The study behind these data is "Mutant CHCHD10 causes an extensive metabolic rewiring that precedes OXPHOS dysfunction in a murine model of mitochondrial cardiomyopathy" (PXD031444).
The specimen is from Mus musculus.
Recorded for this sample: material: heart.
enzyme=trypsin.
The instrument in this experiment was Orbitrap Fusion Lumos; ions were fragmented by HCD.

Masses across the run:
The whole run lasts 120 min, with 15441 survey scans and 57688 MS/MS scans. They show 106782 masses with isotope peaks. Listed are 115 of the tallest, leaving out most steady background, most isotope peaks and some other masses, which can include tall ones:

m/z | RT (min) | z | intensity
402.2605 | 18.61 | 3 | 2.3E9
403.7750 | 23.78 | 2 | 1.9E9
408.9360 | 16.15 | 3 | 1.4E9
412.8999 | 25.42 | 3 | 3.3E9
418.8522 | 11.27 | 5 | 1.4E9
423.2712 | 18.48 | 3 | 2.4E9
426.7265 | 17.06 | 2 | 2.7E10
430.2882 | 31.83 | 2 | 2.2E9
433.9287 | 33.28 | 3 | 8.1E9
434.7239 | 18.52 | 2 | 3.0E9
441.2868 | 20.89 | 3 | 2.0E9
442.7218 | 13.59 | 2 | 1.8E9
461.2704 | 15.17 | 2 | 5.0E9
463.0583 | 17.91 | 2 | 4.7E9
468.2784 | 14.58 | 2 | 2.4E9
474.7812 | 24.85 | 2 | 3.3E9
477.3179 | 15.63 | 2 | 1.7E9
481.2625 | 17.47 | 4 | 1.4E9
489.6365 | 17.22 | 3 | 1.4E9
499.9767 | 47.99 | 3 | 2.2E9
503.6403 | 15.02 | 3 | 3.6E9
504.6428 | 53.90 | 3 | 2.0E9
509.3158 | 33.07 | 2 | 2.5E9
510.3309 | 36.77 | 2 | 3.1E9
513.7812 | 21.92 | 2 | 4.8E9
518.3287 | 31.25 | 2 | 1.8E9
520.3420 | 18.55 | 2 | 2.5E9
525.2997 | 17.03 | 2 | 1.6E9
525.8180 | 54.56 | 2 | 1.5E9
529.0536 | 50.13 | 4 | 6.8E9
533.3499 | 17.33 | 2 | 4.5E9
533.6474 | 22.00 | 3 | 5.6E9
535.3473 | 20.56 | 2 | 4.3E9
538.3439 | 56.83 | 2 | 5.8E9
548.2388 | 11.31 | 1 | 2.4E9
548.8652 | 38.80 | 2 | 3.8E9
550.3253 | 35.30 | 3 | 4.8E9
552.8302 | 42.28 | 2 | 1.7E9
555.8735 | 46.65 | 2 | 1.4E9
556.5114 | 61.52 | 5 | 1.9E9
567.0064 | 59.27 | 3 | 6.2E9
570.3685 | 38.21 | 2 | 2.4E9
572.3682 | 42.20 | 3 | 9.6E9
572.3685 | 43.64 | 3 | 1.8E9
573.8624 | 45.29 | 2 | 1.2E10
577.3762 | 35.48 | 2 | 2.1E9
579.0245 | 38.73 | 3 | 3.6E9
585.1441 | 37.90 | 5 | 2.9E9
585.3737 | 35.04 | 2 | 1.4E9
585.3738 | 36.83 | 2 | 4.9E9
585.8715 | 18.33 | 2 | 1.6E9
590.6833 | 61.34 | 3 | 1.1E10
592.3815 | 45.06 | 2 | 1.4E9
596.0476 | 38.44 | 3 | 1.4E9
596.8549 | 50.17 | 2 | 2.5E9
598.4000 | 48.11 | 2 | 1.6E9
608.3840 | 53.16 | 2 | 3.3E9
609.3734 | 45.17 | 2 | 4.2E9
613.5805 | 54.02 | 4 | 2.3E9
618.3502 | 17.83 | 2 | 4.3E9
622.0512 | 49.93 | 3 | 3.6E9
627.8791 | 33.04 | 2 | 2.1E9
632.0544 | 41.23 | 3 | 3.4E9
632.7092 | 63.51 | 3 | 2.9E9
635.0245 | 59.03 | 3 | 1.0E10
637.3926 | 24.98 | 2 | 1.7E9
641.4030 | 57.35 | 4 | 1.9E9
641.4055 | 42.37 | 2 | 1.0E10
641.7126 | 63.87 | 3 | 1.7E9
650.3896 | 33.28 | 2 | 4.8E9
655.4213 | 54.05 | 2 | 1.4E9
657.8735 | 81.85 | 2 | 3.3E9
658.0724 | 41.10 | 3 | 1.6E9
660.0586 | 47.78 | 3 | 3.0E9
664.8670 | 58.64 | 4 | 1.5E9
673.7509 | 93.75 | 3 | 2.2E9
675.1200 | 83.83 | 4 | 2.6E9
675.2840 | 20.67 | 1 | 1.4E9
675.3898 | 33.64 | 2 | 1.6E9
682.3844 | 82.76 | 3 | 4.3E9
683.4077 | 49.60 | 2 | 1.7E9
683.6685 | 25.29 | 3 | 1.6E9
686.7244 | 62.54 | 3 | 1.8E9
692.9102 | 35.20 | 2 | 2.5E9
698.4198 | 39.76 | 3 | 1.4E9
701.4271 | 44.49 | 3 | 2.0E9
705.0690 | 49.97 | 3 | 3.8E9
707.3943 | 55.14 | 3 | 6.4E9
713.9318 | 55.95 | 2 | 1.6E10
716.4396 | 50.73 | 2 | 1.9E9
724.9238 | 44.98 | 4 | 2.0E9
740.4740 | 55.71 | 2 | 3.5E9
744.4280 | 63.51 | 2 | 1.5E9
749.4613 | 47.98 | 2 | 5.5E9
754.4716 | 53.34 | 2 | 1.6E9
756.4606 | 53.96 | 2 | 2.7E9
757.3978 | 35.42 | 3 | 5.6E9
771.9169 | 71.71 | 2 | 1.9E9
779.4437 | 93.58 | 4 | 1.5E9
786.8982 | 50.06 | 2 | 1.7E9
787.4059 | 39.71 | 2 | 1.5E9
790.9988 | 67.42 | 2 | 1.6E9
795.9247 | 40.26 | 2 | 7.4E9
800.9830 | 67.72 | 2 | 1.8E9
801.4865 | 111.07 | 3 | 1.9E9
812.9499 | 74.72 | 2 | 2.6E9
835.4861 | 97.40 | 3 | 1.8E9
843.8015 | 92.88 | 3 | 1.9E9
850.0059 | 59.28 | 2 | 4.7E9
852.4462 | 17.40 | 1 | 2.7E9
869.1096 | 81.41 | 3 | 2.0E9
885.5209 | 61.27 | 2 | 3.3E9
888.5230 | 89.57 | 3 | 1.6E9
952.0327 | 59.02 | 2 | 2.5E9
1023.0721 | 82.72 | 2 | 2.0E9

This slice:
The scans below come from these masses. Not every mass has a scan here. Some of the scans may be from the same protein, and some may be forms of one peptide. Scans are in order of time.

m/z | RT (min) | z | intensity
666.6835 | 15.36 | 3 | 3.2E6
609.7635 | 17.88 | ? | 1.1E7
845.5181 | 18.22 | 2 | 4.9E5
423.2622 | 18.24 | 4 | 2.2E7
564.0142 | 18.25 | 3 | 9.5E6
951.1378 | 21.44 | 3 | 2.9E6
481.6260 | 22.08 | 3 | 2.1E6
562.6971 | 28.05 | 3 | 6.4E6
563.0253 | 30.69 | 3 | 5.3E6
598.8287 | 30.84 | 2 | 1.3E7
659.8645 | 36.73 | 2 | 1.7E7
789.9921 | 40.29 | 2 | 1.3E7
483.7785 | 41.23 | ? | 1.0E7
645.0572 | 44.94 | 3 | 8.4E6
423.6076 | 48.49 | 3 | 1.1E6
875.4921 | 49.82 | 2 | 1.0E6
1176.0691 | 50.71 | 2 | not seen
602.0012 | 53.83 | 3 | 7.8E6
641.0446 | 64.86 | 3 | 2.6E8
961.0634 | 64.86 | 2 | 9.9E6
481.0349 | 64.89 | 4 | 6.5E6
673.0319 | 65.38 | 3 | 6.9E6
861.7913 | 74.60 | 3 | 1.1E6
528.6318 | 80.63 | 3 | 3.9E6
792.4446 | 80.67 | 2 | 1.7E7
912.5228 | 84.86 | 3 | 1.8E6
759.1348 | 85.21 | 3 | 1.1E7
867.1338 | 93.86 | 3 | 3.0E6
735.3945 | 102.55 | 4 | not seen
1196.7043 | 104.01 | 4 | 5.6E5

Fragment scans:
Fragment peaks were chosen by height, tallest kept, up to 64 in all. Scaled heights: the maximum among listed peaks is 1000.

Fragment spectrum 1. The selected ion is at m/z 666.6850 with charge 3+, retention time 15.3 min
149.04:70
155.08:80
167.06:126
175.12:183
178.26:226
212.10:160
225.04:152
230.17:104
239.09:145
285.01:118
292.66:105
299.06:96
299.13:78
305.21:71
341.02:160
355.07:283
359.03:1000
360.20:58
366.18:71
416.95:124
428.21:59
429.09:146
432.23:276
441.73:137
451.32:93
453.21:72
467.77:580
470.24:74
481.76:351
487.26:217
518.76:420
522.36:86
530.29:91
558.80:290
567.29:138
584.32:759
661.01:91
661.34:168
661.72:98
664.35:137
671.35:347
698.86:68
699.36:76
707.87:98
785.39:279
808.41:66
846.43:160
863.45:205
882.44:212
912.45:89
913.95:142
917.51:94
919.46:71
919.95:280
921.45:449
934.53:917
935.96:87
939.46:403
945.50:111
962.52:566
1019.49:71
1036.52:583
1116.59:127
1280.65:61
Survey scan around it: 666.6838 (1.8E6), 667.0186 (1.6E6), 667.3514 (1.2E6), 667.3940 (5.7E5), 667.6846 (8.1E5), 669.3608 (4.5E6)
Top candidate: [+304.2071]-REESGVPGPNSPPTNR - 99%
Protein: Equilibrative nucleoside transporter 1 (Slc29a1, Q9JIM1)
Peak assignments: 175.12 (y_1), 487.26 (y_4), 584.32 (y_5), 292.66 (y_5 2+), 671.35 (y_6), 785.39 (y_7), 882.44 (y_8), 441.73 (y_8 2+), 939.46 (y_9), 470.24 (y_9 2+), 1036.52 (y_10), 518.76 (y_10 2+), 360.20 (b_3 2+), 863.45 (b_5), 432.23 (b_5 2+), 962.52 (b_6), 481.76 (b_6 2+), 530.29 (b_7 2+), 1116.59 (b_8), 558.80 (b_8 2+), 664.35 (b_10 2+), 707.87 (b_11 2+), 567.29 (y_5-NH3), 921.45 (y_9-H2O), 1019.49 (y_10-NH3), 846.43 (b_5-NH3), 945.50 (b_6-NH3), 698.86 (b_11-H2O 2+), 934.53 (a_6), 661.01 (precursor-NH3 3+), 155.08 (internal PG), 212.10 (internal PN), 299.13 (internal PNS), 366.18 (internal PGPN), 453.21 (internal PGPNS), 305.21 (cleaved tag), 661.34 (precursor-NH3 3+ 13C), 699.36 (b_11-H2O 2+ 13C)

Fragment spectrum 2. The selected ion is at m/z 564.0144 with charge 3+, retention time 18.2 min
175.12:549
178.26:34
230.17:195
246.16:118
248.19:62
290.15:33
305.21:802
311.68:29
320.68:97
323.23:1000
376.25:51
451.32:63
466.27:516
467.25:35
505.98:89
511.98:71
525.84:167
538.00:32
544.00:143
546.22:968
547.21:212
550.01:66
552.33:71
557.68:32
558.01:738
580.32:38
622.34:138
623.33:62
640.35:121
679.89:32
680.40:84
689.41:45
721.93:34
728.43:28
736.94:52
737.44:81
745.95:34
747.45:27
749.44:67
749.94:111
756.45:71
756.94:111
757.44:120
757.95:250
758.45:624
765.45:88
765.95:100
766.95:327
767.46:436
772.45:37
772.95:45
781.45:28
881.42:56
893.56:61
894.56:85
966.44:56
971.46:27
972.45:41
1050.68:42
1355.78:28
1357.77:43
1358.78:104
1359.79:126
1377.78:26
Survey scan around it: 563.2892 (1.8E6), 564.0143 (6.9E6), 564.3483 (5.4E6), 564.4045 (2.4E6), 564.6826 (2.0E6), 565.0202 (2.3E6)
Top candidate: [+304.2071]-ALK[+304.2071]EPPRDR - 99%
Protein: Large ribosomal subunit protein uL11 (Rpl12, P35979)
Peak assignments: 175.12 (y_1), 290.15 (y_2), 640.35 (y_5), 320.68 (y_5 2+), 376.25 (b_1), 1050.68 (b_4), 525.84 (b_4 2+), 622.34 (y_5-H2O), 623.33 (y_5-NH3), 311.68 (y_5-H2O 2+), 558.01 (precursor-H2O 3+), 305.21 (cleaved tag)

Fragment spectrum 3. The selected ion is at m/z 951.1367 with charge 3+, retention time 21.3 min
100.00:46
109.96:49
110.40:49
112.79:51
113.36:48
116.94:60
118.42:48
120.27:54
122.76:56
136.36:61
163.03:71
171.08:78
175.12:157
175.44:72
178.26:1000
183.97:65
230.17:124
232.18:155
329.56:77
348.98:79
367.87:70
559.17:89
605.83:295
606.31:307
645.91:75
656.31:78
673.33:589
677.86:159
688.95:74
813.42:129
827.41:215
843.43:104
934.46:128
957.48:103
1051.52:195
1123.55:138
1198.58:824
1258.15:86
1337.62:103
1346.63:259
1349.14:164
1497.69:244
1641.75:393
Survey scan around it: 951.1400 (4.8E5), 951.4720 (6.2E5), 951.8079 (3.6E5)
Top candidate: [+304.2071]-GEDGK[+304.2071]DGSP[+15.9949]GEP[+15.9949]GANGLP[+15.9949]GAAGER - 40%
Protein: Collagen alpha-1(III) chain (Col3a1, P08121), if the peptide is right
Peak assignments: 175.12 (y_1), 673.33 (y_7), 843.43 (y_9), 957.48 (y_10), 1198.58 (y_13), 1497.69 (y_16), 1641.75 (y_18), 1123.55 (y_21 2+), 606.31 (b_3), 605.83 (b_6 2+), 677.86 (b_8 2+), 827.41 (b_11 2+), 656.31 (y_7-NH3), 171.08 (internal P[+15.9949]G)

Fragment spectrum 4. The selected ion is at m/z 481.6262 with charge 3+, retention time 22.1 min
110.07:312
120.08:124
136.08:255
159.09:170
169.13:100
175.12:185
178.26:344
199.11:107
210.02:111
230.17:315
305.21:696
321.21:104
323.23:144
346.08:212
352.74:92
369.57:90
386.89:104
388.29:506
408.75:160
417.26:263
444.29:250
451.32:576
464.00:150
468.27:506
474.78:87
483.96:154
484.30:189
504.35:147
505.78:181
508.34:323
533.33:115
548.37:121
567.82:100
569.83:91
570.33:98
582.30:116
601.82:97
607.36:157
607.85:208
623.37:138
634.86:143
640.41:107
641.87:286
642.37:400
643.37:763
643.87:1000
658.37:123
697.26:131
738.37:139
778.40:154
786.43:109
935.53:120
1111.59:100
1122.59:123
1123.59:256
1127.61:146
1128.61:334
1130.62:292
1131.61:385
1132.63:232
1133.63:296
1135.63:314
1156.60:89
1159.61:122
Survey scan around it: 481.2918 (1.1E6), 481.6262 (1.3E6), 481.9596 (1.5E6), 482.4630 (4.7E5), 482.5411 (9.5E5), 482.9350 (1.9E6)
Top candidate: [+304.2071]-RPVYDGK[+304.2071] - 90%
Protein: Protein argonaute-3 (Ago3, Q8CJF9)
Peak assignments: 451.32 (y_1), 508.34 (y_2), 623.37 (y_3), 786.43 (y_4), 935.53 (b_5), 468.27 (b_5 2+), 640.41 (b_3-NH3), 136.08 (imm Y), 305.21 (cleaved tag)

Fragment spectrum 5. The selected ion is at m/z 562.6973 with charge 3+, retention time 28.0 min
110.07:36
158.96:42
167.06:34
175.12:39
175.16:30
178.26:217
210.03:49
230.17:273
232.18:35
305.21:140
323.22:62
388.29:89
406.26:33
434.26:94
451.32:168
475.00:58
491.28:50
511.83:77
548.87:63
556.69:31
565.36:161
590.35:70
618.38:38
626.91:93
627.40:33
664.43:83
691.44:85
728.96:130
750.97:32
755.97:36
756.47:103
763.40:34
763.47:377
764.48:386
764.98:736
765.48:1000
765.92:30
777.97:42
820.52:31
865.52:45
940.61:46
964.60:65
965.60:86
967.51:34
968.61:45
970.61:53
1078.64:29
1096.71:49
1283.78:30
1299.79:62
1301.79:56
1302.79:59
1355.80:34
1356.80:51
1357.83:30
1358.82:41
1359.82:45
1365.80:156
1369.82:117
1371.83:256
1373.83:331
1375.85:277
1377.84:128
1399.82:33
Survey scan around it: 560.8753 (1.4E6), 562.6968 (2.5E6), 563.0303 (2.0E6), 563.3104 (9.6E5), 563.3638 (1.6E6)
Top candidate: [+304.2071]-EGVK[+304.2071]VNK[+304.2071] - 90%
Protein: Succinate--CoA ligase [GDP-forming] subunit beta, mitochondrial (Suclg2, Q9Z2I8)
Peak assignments: 451.32 (y_1), 565.36 (y_2), 664.43 (y_3), 548.87 (y_4 2+), 626.91 (y_6 2+), 434.26 (b_1), 491.28 (b_2), 590.35 (b_3), 511.83 (b_4 2+), 618.38 (b_6 2+), 406.26 (a_1), 556.69 (precursor-H2O 3+), 305.21 (cleaved tag)

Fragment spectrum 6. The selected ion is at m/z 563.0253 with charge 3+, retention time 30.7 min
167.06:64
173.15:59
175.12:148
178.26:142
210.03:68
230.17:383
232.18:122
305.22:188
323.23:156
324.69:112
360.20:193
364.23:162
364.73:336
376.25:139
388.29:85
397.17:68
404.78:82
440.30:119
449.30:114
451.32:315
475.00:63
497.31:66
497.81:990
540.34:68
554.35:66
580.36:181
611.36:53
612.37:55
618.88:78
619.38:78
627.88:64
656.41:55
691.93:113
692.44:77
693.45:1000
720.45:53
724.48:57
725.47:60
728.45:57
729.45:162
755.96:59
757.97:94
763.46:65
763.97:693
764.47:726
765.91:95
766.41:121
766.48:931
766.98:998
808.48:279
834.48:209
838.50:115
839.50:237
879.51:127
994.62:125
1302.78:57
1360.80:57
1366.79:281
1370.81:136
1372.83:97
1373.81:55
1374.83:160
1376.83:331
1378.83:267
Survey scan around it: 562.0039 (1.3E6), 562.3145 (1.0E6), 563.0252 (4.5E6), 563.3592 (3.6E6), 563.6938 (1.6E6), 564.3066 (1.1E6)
Top candidate: [+304.2071]-AK[+304.2071]DAIEK[+304.2071] - 60% / [+304.2071]-AK[+304.2071]ADIEK[+304.2071] - 35%
Protein: Interferon lambda-2 (Ifnl2, Q4VK74), if the peptide is right
Peak assignments (top candidate): 451.32 (y_1), 580.36 (y_2), 693.45 (y_3), 879.51 (y_5), 656.41 (y_6 2+), 376.25 (b_1), 404.78 (b_2 2+), 994.62 (b_4), 497.81 (b_4 2+), 554.35 (b_5 2+), 618.88 (b_6 2+), 619.38 (internal K[+304.2071]DA), 305.22 (cleaved tag)

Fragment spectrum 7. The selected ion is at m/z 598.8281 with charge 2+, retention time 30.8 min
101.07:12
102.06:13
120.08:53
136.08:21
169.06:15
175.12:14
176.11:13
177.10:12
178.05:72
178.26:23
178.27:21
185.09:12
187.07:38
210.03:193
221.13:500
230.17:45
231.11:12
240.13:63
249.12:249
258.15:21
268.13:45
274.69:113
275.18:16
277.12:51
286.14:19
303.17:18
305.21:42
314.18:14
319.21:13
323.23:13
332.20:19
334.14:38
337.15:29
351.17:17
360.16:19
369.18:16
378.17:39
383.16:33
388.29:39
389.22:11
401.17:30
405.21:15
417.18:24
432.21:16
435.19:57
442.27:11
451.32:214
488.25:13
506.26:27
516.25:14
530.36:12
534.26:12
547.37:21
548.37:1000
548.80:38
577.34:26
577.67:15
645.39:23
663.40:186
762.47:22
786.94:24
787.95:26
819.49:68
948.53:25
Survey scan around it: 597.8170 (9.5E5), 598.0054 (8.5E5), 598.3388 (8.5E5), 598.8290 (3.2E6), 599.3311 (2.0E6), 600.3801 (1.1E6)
Top candidate: TFEGVDPK[+304.2071] - 99%
Protein: Rab GDP dissociation inhibitor beta (Gdi2, Q61598)
Peak assignments: 451.32 (y_1), 548.37 (y_2), 663.40 (y_3), 762.47 (y_4), 819.49 (y_5), 948.53 (y_6), 249.12 (b_2), 378.17 (b_3), 435.19 (b_4), 534.26 (b_5), 530.36 (y_2-H2O), 645.39 (y_3-H2O), 231.11 (b_2-H2O), 360.16 (b_3-H2O), 417.18 (b_4-H2O), 516.25 (b_5-H2O), 221.13 (a_2), 506.26 (a_5), 169.06 (internal EG-H2O), 187.07 (internal EG), 268.13 (internal EGV-H2O), 277.12 (internal FE), 286.14 (internal EGV), 334.14 (internal FEG), 369.18 (internal GVDP), 401.17 (internal EGVD), 102.06 (imm E), 120.08 (imm F), 305.21 (cleaved tag)

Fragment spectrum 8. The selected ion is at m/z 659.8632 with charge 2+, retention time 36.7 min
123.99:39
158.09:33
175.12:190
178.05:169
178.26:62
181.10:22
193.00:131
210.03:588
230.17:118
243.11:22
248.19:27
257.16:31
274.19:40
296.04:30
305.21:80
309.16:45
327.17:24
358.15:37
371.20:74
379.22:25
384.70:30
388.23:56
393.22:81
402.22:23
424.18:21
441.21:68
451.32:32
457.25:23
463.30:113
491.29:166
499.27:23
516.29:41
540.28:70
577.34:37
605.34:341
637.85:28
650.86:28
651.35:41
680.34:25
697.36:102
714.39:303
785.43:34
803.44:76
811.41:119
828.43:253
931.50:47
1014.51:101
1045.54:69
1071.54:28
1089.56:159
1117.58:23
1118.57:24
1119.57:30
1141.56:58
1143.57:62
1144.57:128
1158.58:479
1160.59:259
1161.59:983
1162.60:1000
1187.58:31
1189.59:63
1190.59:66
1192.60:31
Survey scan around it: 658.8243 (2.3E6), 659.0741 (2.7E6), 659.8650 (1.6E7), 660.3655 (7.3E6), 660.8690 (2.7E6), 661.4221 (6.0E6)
Top candidate: [+304.2071]-WNPTQNVR - 99%
Protein: Ubiquitin-conjugating enzyme E2 R2 (Ube2r2, Q6ZWZ2) (or a close relative)
Peak assignments: 175.12 (y_1), 274.19 (y_2), 388.23 (y_3), 516.29 (y_4), 714.39 (y_6), 828.43 (y_7), 491.29 (b_1), 605.34 (b_2), 803.44 (b_4), 931.50 (b_5), 1045.54 (b_6), 158.09 (y_1-NH3), 257.16 (y_2-NH3), 371.20 (y_3-NH3), 499.27 (y_4-NH3), 697.36 (y_6-NH3), 811.41 (y_7-NH3), 785.43 (b_4-H2O), 463.30 (a_1), 577.34 (a_2), 650.86 (precursor-H2O 2+), 651.35 (precursor-NH3 2+), 309.16 (internal PTQ-H2O), 327.17 (internal PTQ), 441.21 (internal NPTQ), 540.28 (internal PTQNV), 305.21 (cleaved tag)

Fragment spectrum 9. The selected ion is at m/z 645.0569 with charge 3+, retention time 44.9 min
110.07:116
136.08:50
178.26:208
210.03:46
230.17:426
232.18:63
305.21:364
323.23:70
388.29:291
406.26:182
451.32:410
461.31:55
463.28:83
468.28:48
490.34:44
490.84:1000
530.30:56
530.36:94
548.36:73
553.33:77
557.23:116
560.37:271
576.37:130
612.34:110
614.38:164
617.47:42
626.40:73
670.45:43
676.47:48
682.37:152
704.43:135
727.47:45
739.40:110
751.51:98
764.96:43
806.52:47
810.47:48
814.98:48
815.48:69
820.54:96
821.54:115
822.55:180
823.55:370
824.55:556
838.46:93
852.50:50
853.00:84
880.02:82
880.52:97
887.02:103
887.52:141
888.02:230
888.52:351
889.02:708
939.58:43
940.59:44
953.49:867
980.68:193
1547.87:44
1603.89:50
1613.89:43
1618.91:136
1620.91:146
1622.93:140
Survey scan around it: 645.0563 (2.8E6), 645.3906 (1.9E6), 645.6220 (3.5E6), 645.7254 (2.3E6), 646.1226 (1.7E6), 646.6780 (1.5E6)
Top candidate: [+304.2071]-TFEGVDPK[+304.2071]K[+304.2071] - 99%
Protein: Rab GDP dissociation inhibitor beta (Gdi2, Q61598)
Peak assignments: 451.32 (y_1), 980.68 (y_3), 490.84 (y_3 2+), 626.40 (y_6 2+), 406.26 (b_1), 553.33 (b_2), 682.37 (b_3), 739.40 (b_4), 838.46 (b_5), 953.49 (b_6), 810.47 (a_5), 305.21 (cleaved tag)

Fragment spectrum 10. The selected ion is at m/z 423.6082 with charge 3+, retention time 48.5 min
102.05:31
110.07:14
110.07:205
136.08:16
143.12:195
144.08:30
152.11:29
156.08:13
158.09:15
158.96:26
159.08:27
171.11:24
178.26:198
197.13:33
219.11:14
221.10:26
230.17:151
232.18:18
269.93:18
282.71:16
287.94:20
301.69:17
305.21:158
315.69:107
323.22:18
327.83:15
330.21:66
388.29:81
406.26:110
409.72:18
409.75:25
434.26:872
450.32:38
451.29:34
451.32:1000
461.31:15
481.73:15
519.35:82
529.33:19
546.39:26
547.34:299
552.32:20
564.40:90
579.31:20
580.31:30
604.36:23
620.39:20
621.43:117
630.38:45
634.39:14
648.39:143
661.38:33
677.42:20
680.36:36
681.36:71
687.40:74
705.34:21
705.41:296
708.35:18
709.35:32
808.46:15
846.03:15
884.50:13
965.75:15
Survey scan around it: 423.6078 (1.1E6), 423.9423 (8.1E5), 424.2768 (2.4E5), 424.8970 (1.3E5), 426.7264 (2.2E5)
Top candidate: [+42.0106]-PRVRPGIK[+304.2071] - 60%
Protein: a variant or close relative of Collagen alpha-1(III) chain (Col3a1, P08121), if the peptide is right
Peak assignments: 451.32 (y_1), 564.40 (y_2), 282.71 (y_2 2+), 621.43 (y_3), 648.39 (b_5), 705.41 (b_6), 409.75 (b_7 2+), 546.39 (y_2-H2O), 630.38 (b_5-H2O), 315.69 (b_5-H2O 2+), 687.40 (b_6-H2O), 677.42 (a_6), 305.21 (cleaved tag)

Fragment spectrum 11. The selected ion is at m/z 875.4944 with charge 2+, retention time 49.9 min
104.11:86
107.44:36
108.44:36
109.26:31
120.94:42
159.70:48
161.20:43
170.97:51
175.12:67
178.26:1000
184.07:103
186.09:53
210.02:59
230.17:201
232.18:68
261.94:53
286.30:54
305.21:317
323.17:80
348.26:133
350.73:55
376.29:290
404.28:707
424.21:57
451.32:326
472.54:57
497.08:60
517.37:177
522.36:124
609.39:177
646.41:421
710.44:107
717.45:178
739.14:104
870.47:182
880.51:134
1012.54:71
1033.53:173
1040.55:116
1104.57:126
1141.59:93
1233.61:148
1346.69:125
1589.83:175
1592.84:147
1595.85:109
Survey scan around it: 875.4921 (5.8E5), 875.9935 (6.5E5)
Top candidate: [+304.2071]-VIEAYC[+57.0215]TSAK[+304.2071] - 99%
Protein: Rho guanine nucleotide exchange factor 7 (Arhgef7, Q9ES28)
Peak assignments: 451.32 (y_1), 522.36 (y_2), 609.39 (y_3), 710.44 (y_4), 870.47 (y_5), 1033.53 (y_6), 1104.57 (y_7), 1233.61 (y_8), 1346.69 (y_9), 404.28 (b_1), 517.37 (b_2), 646.41 (b_3), 717.45 (b_4), 880.51 (b_5), 1040.55 (b_6), 1141.59 (b_7), 376.29 (a_1), 1012.54 (a_6), 305.21 (cleaved tag)

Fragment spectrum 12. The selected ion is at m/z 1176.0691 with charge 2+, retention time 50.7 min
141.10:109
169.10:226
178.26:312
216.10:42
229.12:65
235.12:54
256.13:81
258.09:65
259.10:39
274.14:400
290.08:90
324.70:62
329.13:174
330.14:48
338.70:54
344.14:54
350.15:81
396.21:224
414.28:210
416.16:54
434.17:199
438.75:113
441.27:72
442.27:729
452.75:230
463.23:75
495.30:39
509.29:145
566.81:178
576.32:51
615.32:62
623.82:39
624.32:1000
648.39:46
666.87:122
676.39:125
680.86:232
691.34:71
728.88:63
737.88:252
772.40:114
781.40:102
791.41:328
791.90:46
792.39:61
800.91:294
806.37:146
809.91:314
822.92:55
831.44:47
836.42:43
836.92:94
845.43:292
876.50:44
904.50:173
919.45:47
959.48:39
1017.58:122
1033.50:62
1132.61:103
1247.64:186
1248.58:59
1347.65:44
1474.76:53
Top candidate: [+304.2071]-HPHDIIDDINSGAVEC[+57.0215]PAS - 99%
Protein: Large ribosomal subunit protein uL11 (Rpl12, P35979)
Peak assignments: 274.14 (y_3), 434.17 (y_4), 442.27 (b_1), 676.39 (b_3), 791.41 (b_4), 904.50 (b_5), 1017.58 (b_6), 1132.61 (b_7), 1247.64 (b_8), 680.86 (b_9 2+), 1474.76 (b_10), 737.88 (b_10 2+), 781.40 (b_11 2+), 809.91 (b_12 2+), 845.43 (b_13 2+), 959.48 (b_15 2+), 256.13 (y_3-H2O), 416.16 (y_4-H2O), 728.88 (b_10-H2O 2+), 772.40 (b_11-H2O 2+), 800.91 (b_12-H2O 2+), 836.42 (b_13-H2O 2+), 836.92 (b_13-NH3 2+), 414.28 (a_1), 648.39 (a_3), 876.50 (a_5), 141.10 (internal PA-CO), 169.10 (internal PA), 216.10 (internal SGA), 229.12 (internal DI), 235.12 (internal PH), 258.09 (internal C[+57.0215]P), 259.10 (internal NSG), 290.08 (internal EC[+57.0215]), 329.13 (internal C[+57.0215]PA), 330.14 (internal NSGA), 344.14 (internal IDD), 350.15 (internal PHD), 463.23 (internal PHDI), 576.32 (internal PHDII), 691.34 (internal PHDIID)

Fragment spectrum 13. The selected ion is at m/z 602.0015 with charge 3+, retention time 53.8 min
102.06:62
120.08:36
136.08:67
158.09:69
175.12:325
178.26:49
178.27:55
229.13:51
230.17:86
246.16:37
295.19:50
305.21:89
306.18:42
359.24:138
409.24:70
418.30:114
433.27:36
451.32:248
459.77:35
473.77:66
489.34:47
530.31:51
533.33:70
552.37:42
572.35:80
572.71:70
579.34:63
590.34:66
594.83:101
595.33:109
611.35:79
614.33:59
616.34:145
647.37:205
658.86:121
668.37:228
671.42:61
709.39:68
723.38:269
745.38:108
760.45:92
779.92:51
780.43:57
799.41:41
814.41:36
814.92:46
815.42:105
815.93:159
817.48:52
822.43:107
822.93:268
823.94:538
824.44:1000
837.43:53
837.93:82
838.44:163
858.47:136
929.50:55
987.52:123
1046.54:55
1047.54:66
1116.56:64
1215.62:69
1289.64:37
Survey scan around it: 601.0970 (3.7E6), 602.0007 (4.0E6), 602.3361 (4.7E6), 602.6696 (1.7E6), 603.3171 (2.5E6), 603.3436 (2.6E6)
Top candidate: [+304.2071]-QRVEELEQELAR - 99%
Protein: Ubiquitin-like modifier-activating enzyme 5 (Uba5, Q8VE47)
Peak assignments: 175.12 (y_1), 246.16 (y_2), 359.24 (y_3), 616.34 (y_5), 745.38 (y_6), 858.47 (y_7), 987.52 (y_8), 1116.56 (y_9), 1215.62 (y_10), 433.27 (b_1), 295.19 (b_2 2+), 409.24 (b_4 2+), 473.77 (b_5 2+), 530.31 (b_6 2+), 594.83 (b_7 2+), 658.86 (b_8 2+), 723.38 (b_9 2+), 779.92 (b_10 2+), 158.09 (y_1-NH3), 229.13 (y_2-NH3), 572.35 (b_2-NH3), 671.42 (b_3-NH3), 929.50 (b_5-NH3), 102.06 (imm E), 305.21 (cleaved tag), 595.33 (b_7 2+ 13C), 780.43 (b_10 2+ 13C)

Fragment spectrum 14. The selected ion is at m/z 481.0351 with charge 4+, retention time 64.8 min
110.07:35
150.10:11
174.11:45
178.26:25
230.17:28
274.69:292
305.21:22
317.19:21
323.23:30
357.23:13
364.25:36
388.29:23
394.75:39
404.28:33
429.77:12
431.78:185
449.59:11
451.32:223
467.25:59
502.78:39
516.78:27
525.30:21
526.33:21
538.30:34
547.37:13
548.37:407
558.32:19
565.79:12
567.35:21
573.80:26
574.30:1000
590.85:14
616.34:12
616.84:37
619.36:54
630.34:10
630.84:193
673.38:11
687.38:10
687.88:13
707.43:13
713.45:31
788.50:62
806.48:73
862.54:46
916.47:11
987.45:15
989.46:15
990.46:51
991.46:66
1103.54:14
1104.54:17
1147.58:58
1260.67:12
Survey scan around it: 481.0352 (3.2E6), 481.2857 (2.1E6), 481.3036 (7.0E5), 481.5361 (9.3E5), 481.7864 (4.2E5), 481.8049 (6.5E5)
Top candidate: [+304.2071]-GRDWNVDLIPK[+304.2071] - 99%
Protein: Rab GDP dissociation inhibitor beta (Gdi2, Q61598) (or a close relative)
Peak assignments: 451.32 (y_1), 548.37 (y_2), 274.69 (y_2 2+), 317.19 (b_3 2+), 467.25 (b_5 2+), 516.78 (b_6 2+), 1147.58 (b_7), 574.30 (b_7 2+), 1260.67 (b_8), 630.84 (b_8 2+), 687.38 (b_9 2+), 616.34 (b_3-NH3), 916.47 (b_5-NH3), 565.79 (b_7-NH3 2+), 305.21 (cleaved tag), 687.88 (b_9 2+ 13C)

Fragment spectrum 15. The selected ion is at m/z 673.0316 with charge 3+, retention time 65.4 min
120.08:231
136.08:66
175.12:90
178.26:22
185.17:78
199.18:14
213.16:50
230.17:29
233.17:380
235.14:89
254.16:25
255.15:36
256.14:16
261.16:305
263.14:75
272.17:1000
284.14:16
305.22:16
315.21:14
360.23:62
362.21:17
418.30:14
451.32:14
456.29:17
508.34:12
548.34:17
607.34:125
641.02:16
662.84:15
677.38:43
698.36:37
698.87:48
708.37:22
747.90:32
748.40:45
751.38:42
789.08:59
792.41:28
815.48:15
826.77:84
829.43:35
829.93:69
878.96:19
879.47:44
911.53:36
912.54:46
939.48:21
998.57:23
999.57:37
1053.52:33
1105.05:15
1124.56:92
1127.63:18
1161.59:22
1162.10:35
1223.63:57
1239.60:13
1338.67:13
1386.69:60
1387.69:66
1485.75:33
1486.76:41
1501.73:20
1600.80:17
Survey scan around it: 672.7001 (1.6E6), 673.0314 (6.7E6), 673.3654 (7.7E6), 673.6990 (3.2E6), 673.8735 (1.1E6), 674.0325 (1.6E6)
Top candidate: FLVYVANFDEK[+304.2071]DPR - 99%
Protein: Rab GDP dissociation inhibitor beta (Gdi2, Q61598)
Peak assignments: 175.12 (y_1), 272.17 (y_2), 662.84 (y_8 2+), 698.36 (y_9 2+), 747.90 (y_10 2+), 829.43 (y_11 2+), 878.96 (y_12 2+), 261.16 (b_2), 360.23 (b_3), 254.16 (y_2-H2O), 255.15 (y_2-NH3), 233.17 (a_2), 185.17 (internal LV-CO), 213.16 (internal LV), 235.14 (internal VY-CO), 263.14 (internal VY), 362.21 (internal VYV), 548.34 (internal K[+304.2071]D), 677.38 (internal DEK[+304.2071]), 792.41 (internal DEK[+304.2071]D), 120.08 (imm F), 136.08 (imm Y), 305.22 (cleaved tag), 698.87 (y_9 2+ 13C), 748.40 (y_10 2+ 13C), 829.93 (y_11 2+ 13C)

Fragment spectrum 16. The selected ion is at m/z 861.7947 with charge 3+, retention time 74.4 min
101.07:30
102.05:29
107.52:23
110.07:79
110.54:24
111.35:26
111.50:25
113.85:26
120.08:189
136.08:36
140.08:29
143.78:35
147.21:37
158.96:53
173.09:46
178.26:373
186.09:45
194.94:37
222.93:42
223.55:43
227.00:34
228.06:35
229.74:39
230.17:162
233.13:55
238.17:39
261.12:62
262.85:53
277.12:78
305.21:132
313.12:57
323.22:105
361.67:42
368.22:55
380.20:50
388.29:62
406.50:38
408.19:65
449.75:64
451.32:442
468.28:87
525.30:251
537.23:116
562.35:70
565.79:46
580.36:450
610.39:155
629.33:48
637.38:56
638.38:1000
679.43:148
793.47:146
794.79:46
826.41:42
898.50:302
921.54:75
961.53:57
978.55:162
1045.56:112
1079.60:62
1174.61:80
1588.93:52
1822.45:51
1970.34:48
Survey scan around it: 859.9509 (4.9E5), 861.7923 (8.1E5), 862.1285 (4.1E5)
Top candidate: [+304.2071]-YGIPYFETSAATGQNVEK[+304.2071] - 99%
Protein: Ras-related protein Rab-27B (Rab27b, Q99P58)
Peak assignments: 451.32 (y_1), 580.36 (y_2), 679.43 (y_3), 793.47 (y_4), 978.55 (y_6), 1079.60 (y_7), 468.28 (b_1), 525.30 (b_2), 638.38 (b_3), 898.50 (b_5), 1045.56 (b_6), 1174.61 (b_7), 562.35 (y_2-H2O), 961.53 (y_6-NH3), 610.39 (a_3), 173.09 (internal AT), 186.09 (internal GQ), 233.13 (internal PY-CO), 261.12 (internal PY), 277.12 (internal FE), 408.19 (internal PYF), 537.23 (internal PYFE), 101.07 (imm Q), 102.05 (imm E), 120.08 (imm F), 136.08 (imm Y), 305.21 (cleaved tag)

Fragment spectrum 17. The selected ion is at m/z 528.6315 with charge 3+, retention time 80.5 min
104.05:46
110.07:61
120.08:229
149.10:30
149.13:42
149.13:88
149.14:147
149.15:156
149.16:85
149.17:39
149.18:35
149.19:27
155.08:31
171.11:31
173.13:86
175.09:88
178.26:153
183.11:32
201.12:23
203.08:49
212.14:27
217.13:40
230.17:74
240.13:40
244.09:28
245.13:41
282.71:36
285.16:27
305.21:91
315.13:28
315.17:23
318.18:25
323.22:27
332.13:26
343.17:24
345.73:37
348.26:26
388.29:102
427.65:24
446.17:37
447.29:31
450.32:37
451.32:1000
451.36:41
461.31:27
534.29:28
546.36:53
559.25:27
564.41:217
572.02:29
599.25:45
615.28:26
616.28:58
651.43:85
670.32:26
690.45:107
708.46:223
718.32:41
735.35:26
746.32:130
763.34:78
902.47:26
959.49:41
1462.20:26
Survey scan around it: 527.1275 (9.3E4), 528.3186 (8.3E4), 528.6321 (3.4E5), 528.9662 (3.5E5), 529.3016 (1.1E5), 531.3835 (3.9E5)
Top candidate: MAENLGFLGSLK[+304.2071] - 99%
Protein: Succinate--CoA ligase [GDP-forming] subunit beta, mitochondrial (Suclg2, Q9Z2I8)
Peak assignments: 451.32 (y_1), 564.41 (y_2), 282.71 (y_2 2+), 651.43 (y_3), 708.46 (y_4), 203.08 (b_2), 332.13 (b_3), 446.17 (b_4), 559.25 (b_5), 616.28 (b_6), 763.34 (b_7), 690.45 (y_4-H2O), 345.73 (y_4-H2O 2+), 599.25 (b_6-NH3), 746.32 (b_7-NH3), 175.09 (a_2), 735.35 (a_7), 171.11 (internal LG), 173.13 (internal SL-CO), 183.11 (internal SL-H2O), 201.12 (internal SL), 244.09 (internal EN), 285.16 (internal NLG), 315.13 (internal AEN), 318.18 (internal LGF), 104.05 (imm M), 120.08 (imm F), 305.21 (cleaved tag)

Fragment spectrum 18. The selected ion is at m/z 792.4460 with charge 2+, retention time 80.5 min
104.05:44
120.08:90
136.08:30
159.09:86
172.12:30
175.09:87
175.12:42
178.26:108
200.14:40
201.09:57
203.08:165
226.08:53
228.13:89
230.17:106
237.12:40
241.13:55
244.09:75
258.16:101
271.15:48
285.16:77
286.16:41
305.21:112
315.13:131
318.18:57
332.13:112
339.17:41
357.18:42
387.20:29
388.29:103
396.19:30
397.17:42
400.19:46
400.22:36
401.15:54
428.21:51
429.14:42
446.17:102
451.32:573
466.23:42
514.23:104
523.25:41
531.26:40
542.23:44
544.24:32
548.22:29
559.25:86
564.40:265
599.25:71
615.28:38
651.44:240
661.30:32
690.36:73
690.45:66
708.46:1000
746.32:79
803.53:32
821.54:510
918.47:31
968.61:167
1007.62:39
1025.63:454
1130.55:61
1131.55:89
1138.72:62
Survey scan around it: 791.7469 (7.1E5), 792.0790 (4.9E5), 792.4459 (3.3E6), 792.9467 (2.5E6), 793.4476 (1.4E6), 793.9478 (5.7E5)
Same neutral mass as scan 17, at another charge and at about the same time. The peaks in common include that scan's b_2, b_3, b_4, b_5, y_1, y_2, y_3 and y_4.
Top candidate: MAENLGFLGSLK[+304.2071] - 99%
Protein: Succinate--CoA ligase [GDP-forming] subunit beta, mitochondrial (Suclg2, Q9Z2I8)
Peak assignments: 451.32 (y_1), 564.40 (y_2), 651.44 (y_3), 708.46 (y_4), 821.54 (y_5), 968.61 (y_6), 1025.63 (y_7), 1138.72 (y_8), 203.08 (b_2), 332.13 (b_3), 446.17 (b_4), 559.25 (b_5), 690.45 (y_4-H2O), 803.53 (y_5-H2O), 1007.62 (y_7-H2O), 429.14 (b_4-NH3), 542.23 (b_5-NH3), 599.25 (b_6-NH3), 746.32 (b_7-NH3), 175.09 (a_2), 531.26 (a_5), 200.14 (internal NL-CO), 201.09 (internal AE), 226.08 (internal EN-H2O), 228.13 (internal NL), 244.09 (internal EN), 285.16 (internal NLG), 315.13 (internal AEN), 318.18 (internal LGF), 339.17 (internal ENL-H2O), 357.18 (internal ENL), 428.21 (internal AENL), 104.05 (imm M), 120.08 (imm F), 305.21 (cleaved tag)

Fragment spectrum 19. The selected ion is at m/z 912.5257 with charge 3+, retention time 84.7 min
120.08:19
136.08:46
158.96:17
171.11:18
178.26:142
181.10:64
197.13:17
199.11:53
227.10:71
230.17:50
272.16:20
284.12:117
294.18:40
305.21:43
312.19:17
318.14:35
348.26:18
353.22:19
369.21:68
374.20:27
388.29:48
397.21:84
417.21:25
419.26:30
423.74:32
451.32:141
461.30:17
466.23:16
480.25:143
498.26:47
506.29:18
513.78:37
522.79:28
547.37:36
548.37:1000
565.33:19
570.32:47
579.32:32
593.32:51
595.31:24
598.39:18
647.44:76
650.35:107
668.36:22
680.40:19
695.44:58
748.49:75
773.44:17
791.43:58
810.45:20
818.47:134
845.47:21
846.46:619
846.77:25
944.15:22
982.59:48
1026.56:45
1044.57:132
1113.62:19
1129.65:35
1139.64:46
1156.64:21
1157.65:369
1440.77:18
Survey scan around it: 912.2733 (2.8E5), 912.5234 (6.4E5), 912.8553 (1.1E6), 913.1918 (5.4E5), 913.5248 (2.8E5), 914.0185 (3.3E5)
Top candidate: [+304.2071]-NSSGPVPTLPEGITVAYTVPK[+304.2071] - 99%
Protein: Ubiquitin-like modifier-activating enzyme 5 (Uba5, Q8VE47)
Peak assignments: 451.32 (y_1), 548.37 (y_2), 647.44 (y_3), 748.49 (y_4), 982.59 (y_6), 419.26 (b_1), 506.29 (b_2), 593.32 (b_3), 650.35 (b_4), 846.46 (b_6), 1044.57 (b_8), 1157.65 (b_9), 1440.77 (b_12), 1026.56 (b_8-H2O), 1139.64 (b_9-H2O), 565.33 (a_3), 818.47 (a_6), 1129.65 (a_9), 171.11 (internal GI), 181.10 (internal PT-H2O), 197.13 (internal PV), 199.11 (internal PT), 227.10 (internal PE), 272.16 (internal GIT), 284.12 (internal PEG), 294.18 (internal PVP), 312.19 (internal PTL), 397.21 (internal LPEG), 498.26 (internal PEGIT), 595.31 (internal PTLPEG), 136.08 (imm Y), 305.21 (cleaved tag)

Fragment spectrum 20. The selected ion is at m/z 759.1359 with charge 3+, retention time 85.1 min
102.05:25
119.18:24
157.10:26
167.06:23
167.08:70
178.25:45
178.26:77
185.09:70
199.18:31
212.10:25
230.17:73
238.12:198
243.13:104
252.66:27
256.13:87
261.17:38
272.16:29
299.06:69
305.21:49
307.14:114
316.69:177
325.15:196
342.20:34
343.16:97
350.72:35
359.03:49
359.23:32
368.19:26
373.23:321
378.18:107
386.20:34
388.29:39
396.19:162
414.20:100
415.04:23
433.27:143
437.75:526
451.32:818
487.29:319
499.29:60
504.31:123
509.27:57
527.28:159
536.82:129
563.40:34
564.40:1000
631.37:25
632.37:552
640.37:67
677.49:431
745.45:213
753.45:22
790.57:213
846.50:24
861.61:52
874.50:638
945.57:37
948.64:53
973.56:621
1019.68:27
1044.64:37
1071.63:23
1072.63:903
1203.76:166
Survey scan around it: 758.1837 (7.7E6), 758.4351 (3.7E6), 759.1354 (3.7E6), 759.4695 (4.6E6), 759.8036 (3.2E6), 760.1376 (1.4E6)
Top candidate: [+304.2071]-QAQIEVVPSASALIIK[+304.2071] - 99%
Protein: Large ribosomal subunit protein uL11 (Rpl12, P35979)
Peak assignments: 451.32 (y_1), 564.40 (y_2), 677.49 (y_3), 790.57 (y_4), 861.61 (y_5), 948.64 (y_6), 1019.68 (y_7), 1203.76 (y_9), 433.27 (b_1), 504.31 (b_2), 632.37 (b_3), 745.45 (b_4), 874.50 (b_5), 973.56 (b_6), 1072.63 (b_7), 487.29 (b_2-NH3), 846.50 (a_5), 945.57 (a_6), 1044.64 (a_7), 753.45 (precursor-NH3 3+), 157.10 (internal PS-CO), 167.08 (internal PS-H2O), 185.09 (internal PS), 238.12 (internal PSA-H2O), 243.13 (internal IE), 256.13 (internal PSA), 272.16 (internal SAL), 342.20 (internal IEV), 343.16 (internal PSAS), 414.20 (internal PSASA), 527.28 (internal PSASAL), 102.05 (imm E), 305.21 (cleaved tag)

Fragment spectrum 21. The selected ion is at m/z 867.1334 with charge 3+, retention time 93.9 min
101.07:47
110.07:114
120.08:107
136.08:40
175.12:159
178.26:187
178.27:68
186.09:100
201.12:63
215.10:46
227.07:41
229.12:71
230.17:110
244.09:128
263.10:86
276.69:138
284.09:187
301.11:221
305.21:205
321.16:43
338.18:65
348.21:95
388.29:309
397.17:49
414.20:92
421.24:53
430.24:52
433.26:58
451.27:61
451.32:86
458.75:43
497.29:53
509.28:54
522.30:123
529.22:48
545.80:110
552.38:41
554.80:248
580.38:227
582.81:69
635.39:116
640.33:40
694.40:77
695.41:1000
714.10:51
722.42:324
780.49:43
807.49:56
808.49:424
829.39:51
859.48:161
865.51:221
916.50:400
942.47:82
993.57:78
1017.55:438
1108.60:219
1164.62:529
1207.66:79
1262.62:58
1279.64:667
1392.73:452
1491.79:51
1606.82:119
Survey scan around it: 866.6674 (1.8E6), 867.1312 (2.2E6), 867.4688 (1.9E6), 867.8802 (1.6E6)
Top candidate: K[+304.2071]FDLGQDVIDFTGHSLALYR - 99%
Protein: Rab GDP dissociation inhibitor beta (Gdi2, Q61598)
Peak assignments: 175.12 (y_1), 338.18 (y_2), 451.27 (y_3), 522.30 (y_4), 635.39 (y_5), 722.42 (y_6), 859.48 (y_7), 430.24 (y_7 2+), 916.50 (y_8), 458.75 (y_8 2+), 1017.55 (y_9), 509.28 (y_9 2+), 1164.62 (y_10), 582.81 (y_10 2+), 1279.64 (y_11), 640.33 (y_11 2+), 1392.73 (y_12), 1491.79 (y_13), 1606.82 (y_14), 580.38 (b_2), 695.41 (b_3), 348.21 (b_3 2+), 808.49 (b_4), 865.51 (b_5), 433.26 (b_5 2+), 993.57 (b_6), 497.29 (b_6 2+), 1108.60 (b_7), 554.80 (b_7 2+), 1207.66 (b_8), 321.16 (y_2-NH3), 421.24 (y_7-H2O 2+), 1262.62 (y_11-NH3), 545.80 (b_7-H2O 2+), 552.38 (a_2), 780.49 (a_4), 186.09 (internal GQ), 201.12 (internal SL), 215.10 (internal DV), 229.12 (internal DL), 244.09 (internal QD), 263.10 (internal FD), 301.11 (internal GQD), 414.20 (internal DLGQ), 101.07 (imm Q), 110.07 (imm H), 120.08 (imm F), 136.08 (imm Y), 305.21 (cleaved tag)

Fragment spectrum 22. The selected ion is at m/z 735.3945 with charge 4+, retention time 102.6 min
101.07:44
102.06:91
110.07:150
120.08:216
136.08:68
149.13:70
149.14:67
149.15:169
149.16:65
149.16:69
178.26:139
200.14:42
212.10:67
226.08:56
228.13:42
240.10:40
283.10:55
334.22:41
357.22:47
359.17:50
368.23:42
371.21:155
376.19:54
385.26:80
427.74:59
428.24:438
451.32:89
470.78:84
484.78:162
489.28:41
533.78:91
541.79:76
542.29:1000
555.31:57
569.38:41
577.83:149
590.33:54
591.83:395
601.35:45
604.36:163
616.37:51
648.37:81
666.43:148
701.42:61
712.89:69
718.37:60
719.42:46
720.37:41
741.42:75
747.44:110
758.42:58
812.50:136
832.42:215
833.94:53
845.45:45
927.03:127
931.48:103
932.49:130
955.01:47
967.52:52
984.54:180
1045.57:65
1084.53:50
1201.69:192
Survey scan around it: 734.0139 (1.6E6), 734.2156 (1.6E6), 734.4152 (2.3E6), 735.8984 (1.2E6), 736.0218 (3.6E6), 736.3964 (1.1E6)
Top candidate: [+304.2071]-SYYNVVLQNILETEHEYSK[+304.2071] selected as M+1 - 90%
Protein: Rho guanine nucleotide exchange factor 7 (Arhgef7, Q9ES28)
Peak assignments: 451.32 (y_1), 701.42 (y_3), 967.52 (y_5), 720.37 (y_9 2+), 833.94 (y_11 2+), 555.31 (b_2), 718.37 (b_3), 832.42 (b_4), 931.48 (b_5), 1045.57 (b_15-H2O 2+), 101.07 (imm Q), 102.06 (imm E), 110.07 (imm H), 136.08 (imm Y), 932.49 (b_5 13C)

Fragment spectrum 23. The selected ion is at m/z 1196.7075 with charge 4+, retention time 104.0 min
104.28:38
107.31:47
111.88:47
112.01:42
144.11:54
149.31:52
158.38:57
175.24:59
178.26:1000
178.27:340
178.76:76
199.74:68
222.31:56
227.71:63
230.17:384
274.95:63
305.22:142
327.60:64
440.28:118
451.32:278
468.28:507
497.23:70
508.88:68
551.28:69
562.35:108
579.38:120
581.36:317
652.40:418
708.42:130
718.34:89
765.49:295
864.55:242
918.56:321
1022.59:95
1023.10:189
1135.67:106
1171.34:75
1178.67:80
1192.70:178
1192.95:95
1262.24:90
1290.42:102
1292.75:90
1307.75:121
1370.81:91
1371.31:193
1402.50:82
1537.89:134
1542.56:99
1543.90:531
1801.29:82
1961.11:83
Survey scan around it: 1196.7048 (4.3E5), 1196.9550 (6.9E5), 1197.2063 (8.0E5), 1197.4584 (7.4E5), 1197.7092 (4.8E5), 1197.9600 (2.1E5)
Top candidate: [+304.2071]-YIAIVSTTVETK[+304.2071]EPEK[+304.2071]EIRPALELLEPIEQK[+304.2071] - 90%
Protein: Rab GDP dissociation inhibitor beta (Gdi2, Q61598)
Peak assignments: 451.32 (y_1), 579.38 (y_2), 708.42 (y_3), 918.56 (y_5), 1370.81 (y_18 2+), 468.28 (b_1), 581.36 (b_2), 652.40 (b_3), 765.49 (b_4), 864.55 (b_5), 1022.59 (b_13 2+), 1402.50 (b_29 3+), 562.35 (y_2-NH3), 1135.67 (b_8-H2O), 440.28 (a_1), 305.22 (cleaved tag), 1023.10 (b_13 2+ 13C), 1371.31 (y_18 2+ 13C)

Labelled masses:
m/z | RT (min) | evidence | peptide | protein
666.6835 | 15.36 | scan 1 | [+304.2071]-REESGVPGPNSPPTNR | Slc29a1
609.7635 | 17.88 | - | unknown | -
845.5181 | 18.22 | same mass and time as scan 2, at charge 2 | [+304.2071]-ALK[+304.2071]EPPRDR | Rpl12
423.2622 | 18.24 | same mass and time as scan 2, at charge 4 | [+304.2071]-ALK[+304.2071]EPPRDR | Rpl12
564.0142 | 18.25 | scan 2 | [+304.2071]-ALK[+304.2071]EPPRDR | Rpl12
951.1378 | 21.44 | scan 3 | [+304.2071]-GEDGK[+304.2071]DGSP[+15.9949]GEP[+15.9949]GANGLP[+15.9949]GAAGER (only a guess) | Col3a1, if the peptide is right
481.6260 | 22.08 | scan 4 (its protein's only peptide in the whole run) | [+304.2071]-RPVYDGK[+304.2071] | Ago3 (rests on one peptide)
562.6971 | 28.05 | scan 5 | [+304.2071]-EGVK[+304.2071]VNK[+304.2071] | Suclg2
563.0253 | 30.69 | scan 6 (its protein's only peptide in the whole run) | [+304.2071]-AK[+304.2071]DAIEK[+304.2071] (uncertain) | Ifnl2, if the peptide is right (rests on one peptide)
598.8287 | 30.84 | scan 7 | TFEGVDPK[+304.2071] | Gdi2
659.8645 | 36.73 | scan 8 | [+304.2071]-WNPTQNVR | Ube2r2 (or a close relative)
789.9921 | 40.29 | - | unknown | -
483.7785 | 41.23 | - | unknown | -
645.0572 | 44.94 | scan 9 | [+304.2071]-TFEGVDPK[+304.2071]K[+304.2071] | Gdi2
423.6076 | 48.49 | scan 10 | [+42.0106]-PRVRPGIK[+304.2071] (uncertain) | a variant or close relative of Col3a1, if the peptide is right
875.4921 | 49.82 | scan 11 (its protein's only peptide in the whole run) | [+304.2071]-VIEAYC[+57.0215]TSAK[+304.2071] | Arhgef7 (rests on one peptide)
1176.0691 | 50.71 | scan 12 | [+304.2071]-HPHDIIDDINSGAVEC[+57.0215]PAS | Rpl12
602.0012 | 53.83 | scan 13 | [+304.2071]-QRVEELEQELAR | Uba5
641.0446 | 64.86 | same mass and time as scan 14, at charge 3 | [+304.2071]-GRDWNVDLIPK[+304.2071] | Gdi2 (or a close relative)
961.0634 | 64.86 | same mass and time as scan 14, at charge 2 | [+304.2071]-GRDWNVDLIPK[+304.2071] | Gdi2 (or a close relative)
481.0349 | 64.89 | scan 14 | [+304.2071]-GRDWNVDLIPK[+304.2071] | Gdi2 (or a close relative)
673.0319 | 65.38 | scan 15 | FLVYVANFDEK[+304.2071]DPR | Gdi2
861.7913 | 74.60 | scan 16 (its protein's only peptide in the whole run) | [+304.2071]-YGIPYFETSAATGQNVEK[+304.2071] | Rab27b (rests on one peptide)
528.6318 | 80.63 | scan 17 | MAENLGFLGSLK[+304.2071] | Suclg2
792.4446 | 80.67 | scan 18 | MAENLGFLGSLK[+304.2071] | Suclg2
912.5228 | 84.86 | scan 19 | [+304.2071]-NSSGPVPTLPEGITVAYTVPK[+304.2071] | Uba5
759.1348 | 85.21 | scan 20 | [+304.2071]-QAQIEVVPSASALIIK[+304.2071] | Rpl12
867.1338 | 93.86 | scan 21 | K[+304.2071]FDLGQDVIDFTGHSLALYR | Gdi2
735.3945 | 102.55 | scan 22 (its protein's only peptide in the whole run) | [+304.2071]-SYYNVVLQNILETEHEYSK[+304.2071] selected as M+1 | Arhgef7 (rests on one peptide)
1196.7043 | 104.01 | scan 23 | [+304.2071]-YIAIVSTTVETK[+304.2071]EPEK[+304.2071]EIRPALELLEPIEQK[+304.2071] | Gdi2

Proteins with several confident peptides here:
- Scans 2, 12 and 20: 3 peptides of Large ribosomal subunit protein uL11 (Rpl12, P35979). These scans cover residues 68-92 and 147-165 of its 165 residues.
- Scans 5, 17 and 18: 2 peptides of Succinate--CoA ligase [GDP-forming] subunit beta, mitochondrial (Suclg2, Q9Z2I8). These scans cover residues 134-140 and 208-219 of its 433 residues.
- Scans 7, 9, 14, 15, 21 and 23: 6 peptides of Rab GDP dissociation inhibitor beta (Gdi2, Q61598). These scans cover residues 69-79, 143-165, 174-193 and 349-379 of its 445 residues. 1 of the peptides could also come from a close relative.
- Scans 11 and 22: 2 peptides of Rho guanine nucleotide exchange factor 7 (Arhgef7, Q9ES28). These scans cover residues 249-267 and 695-704 of its 862 residues.
- Scans 13 and 19: 2 peptides of Ubiquitin-like modifier-activating enzyme 5 (Uba5, Q8VE47). These scans cover residues 10-21 and 355-375 of its 403 residues.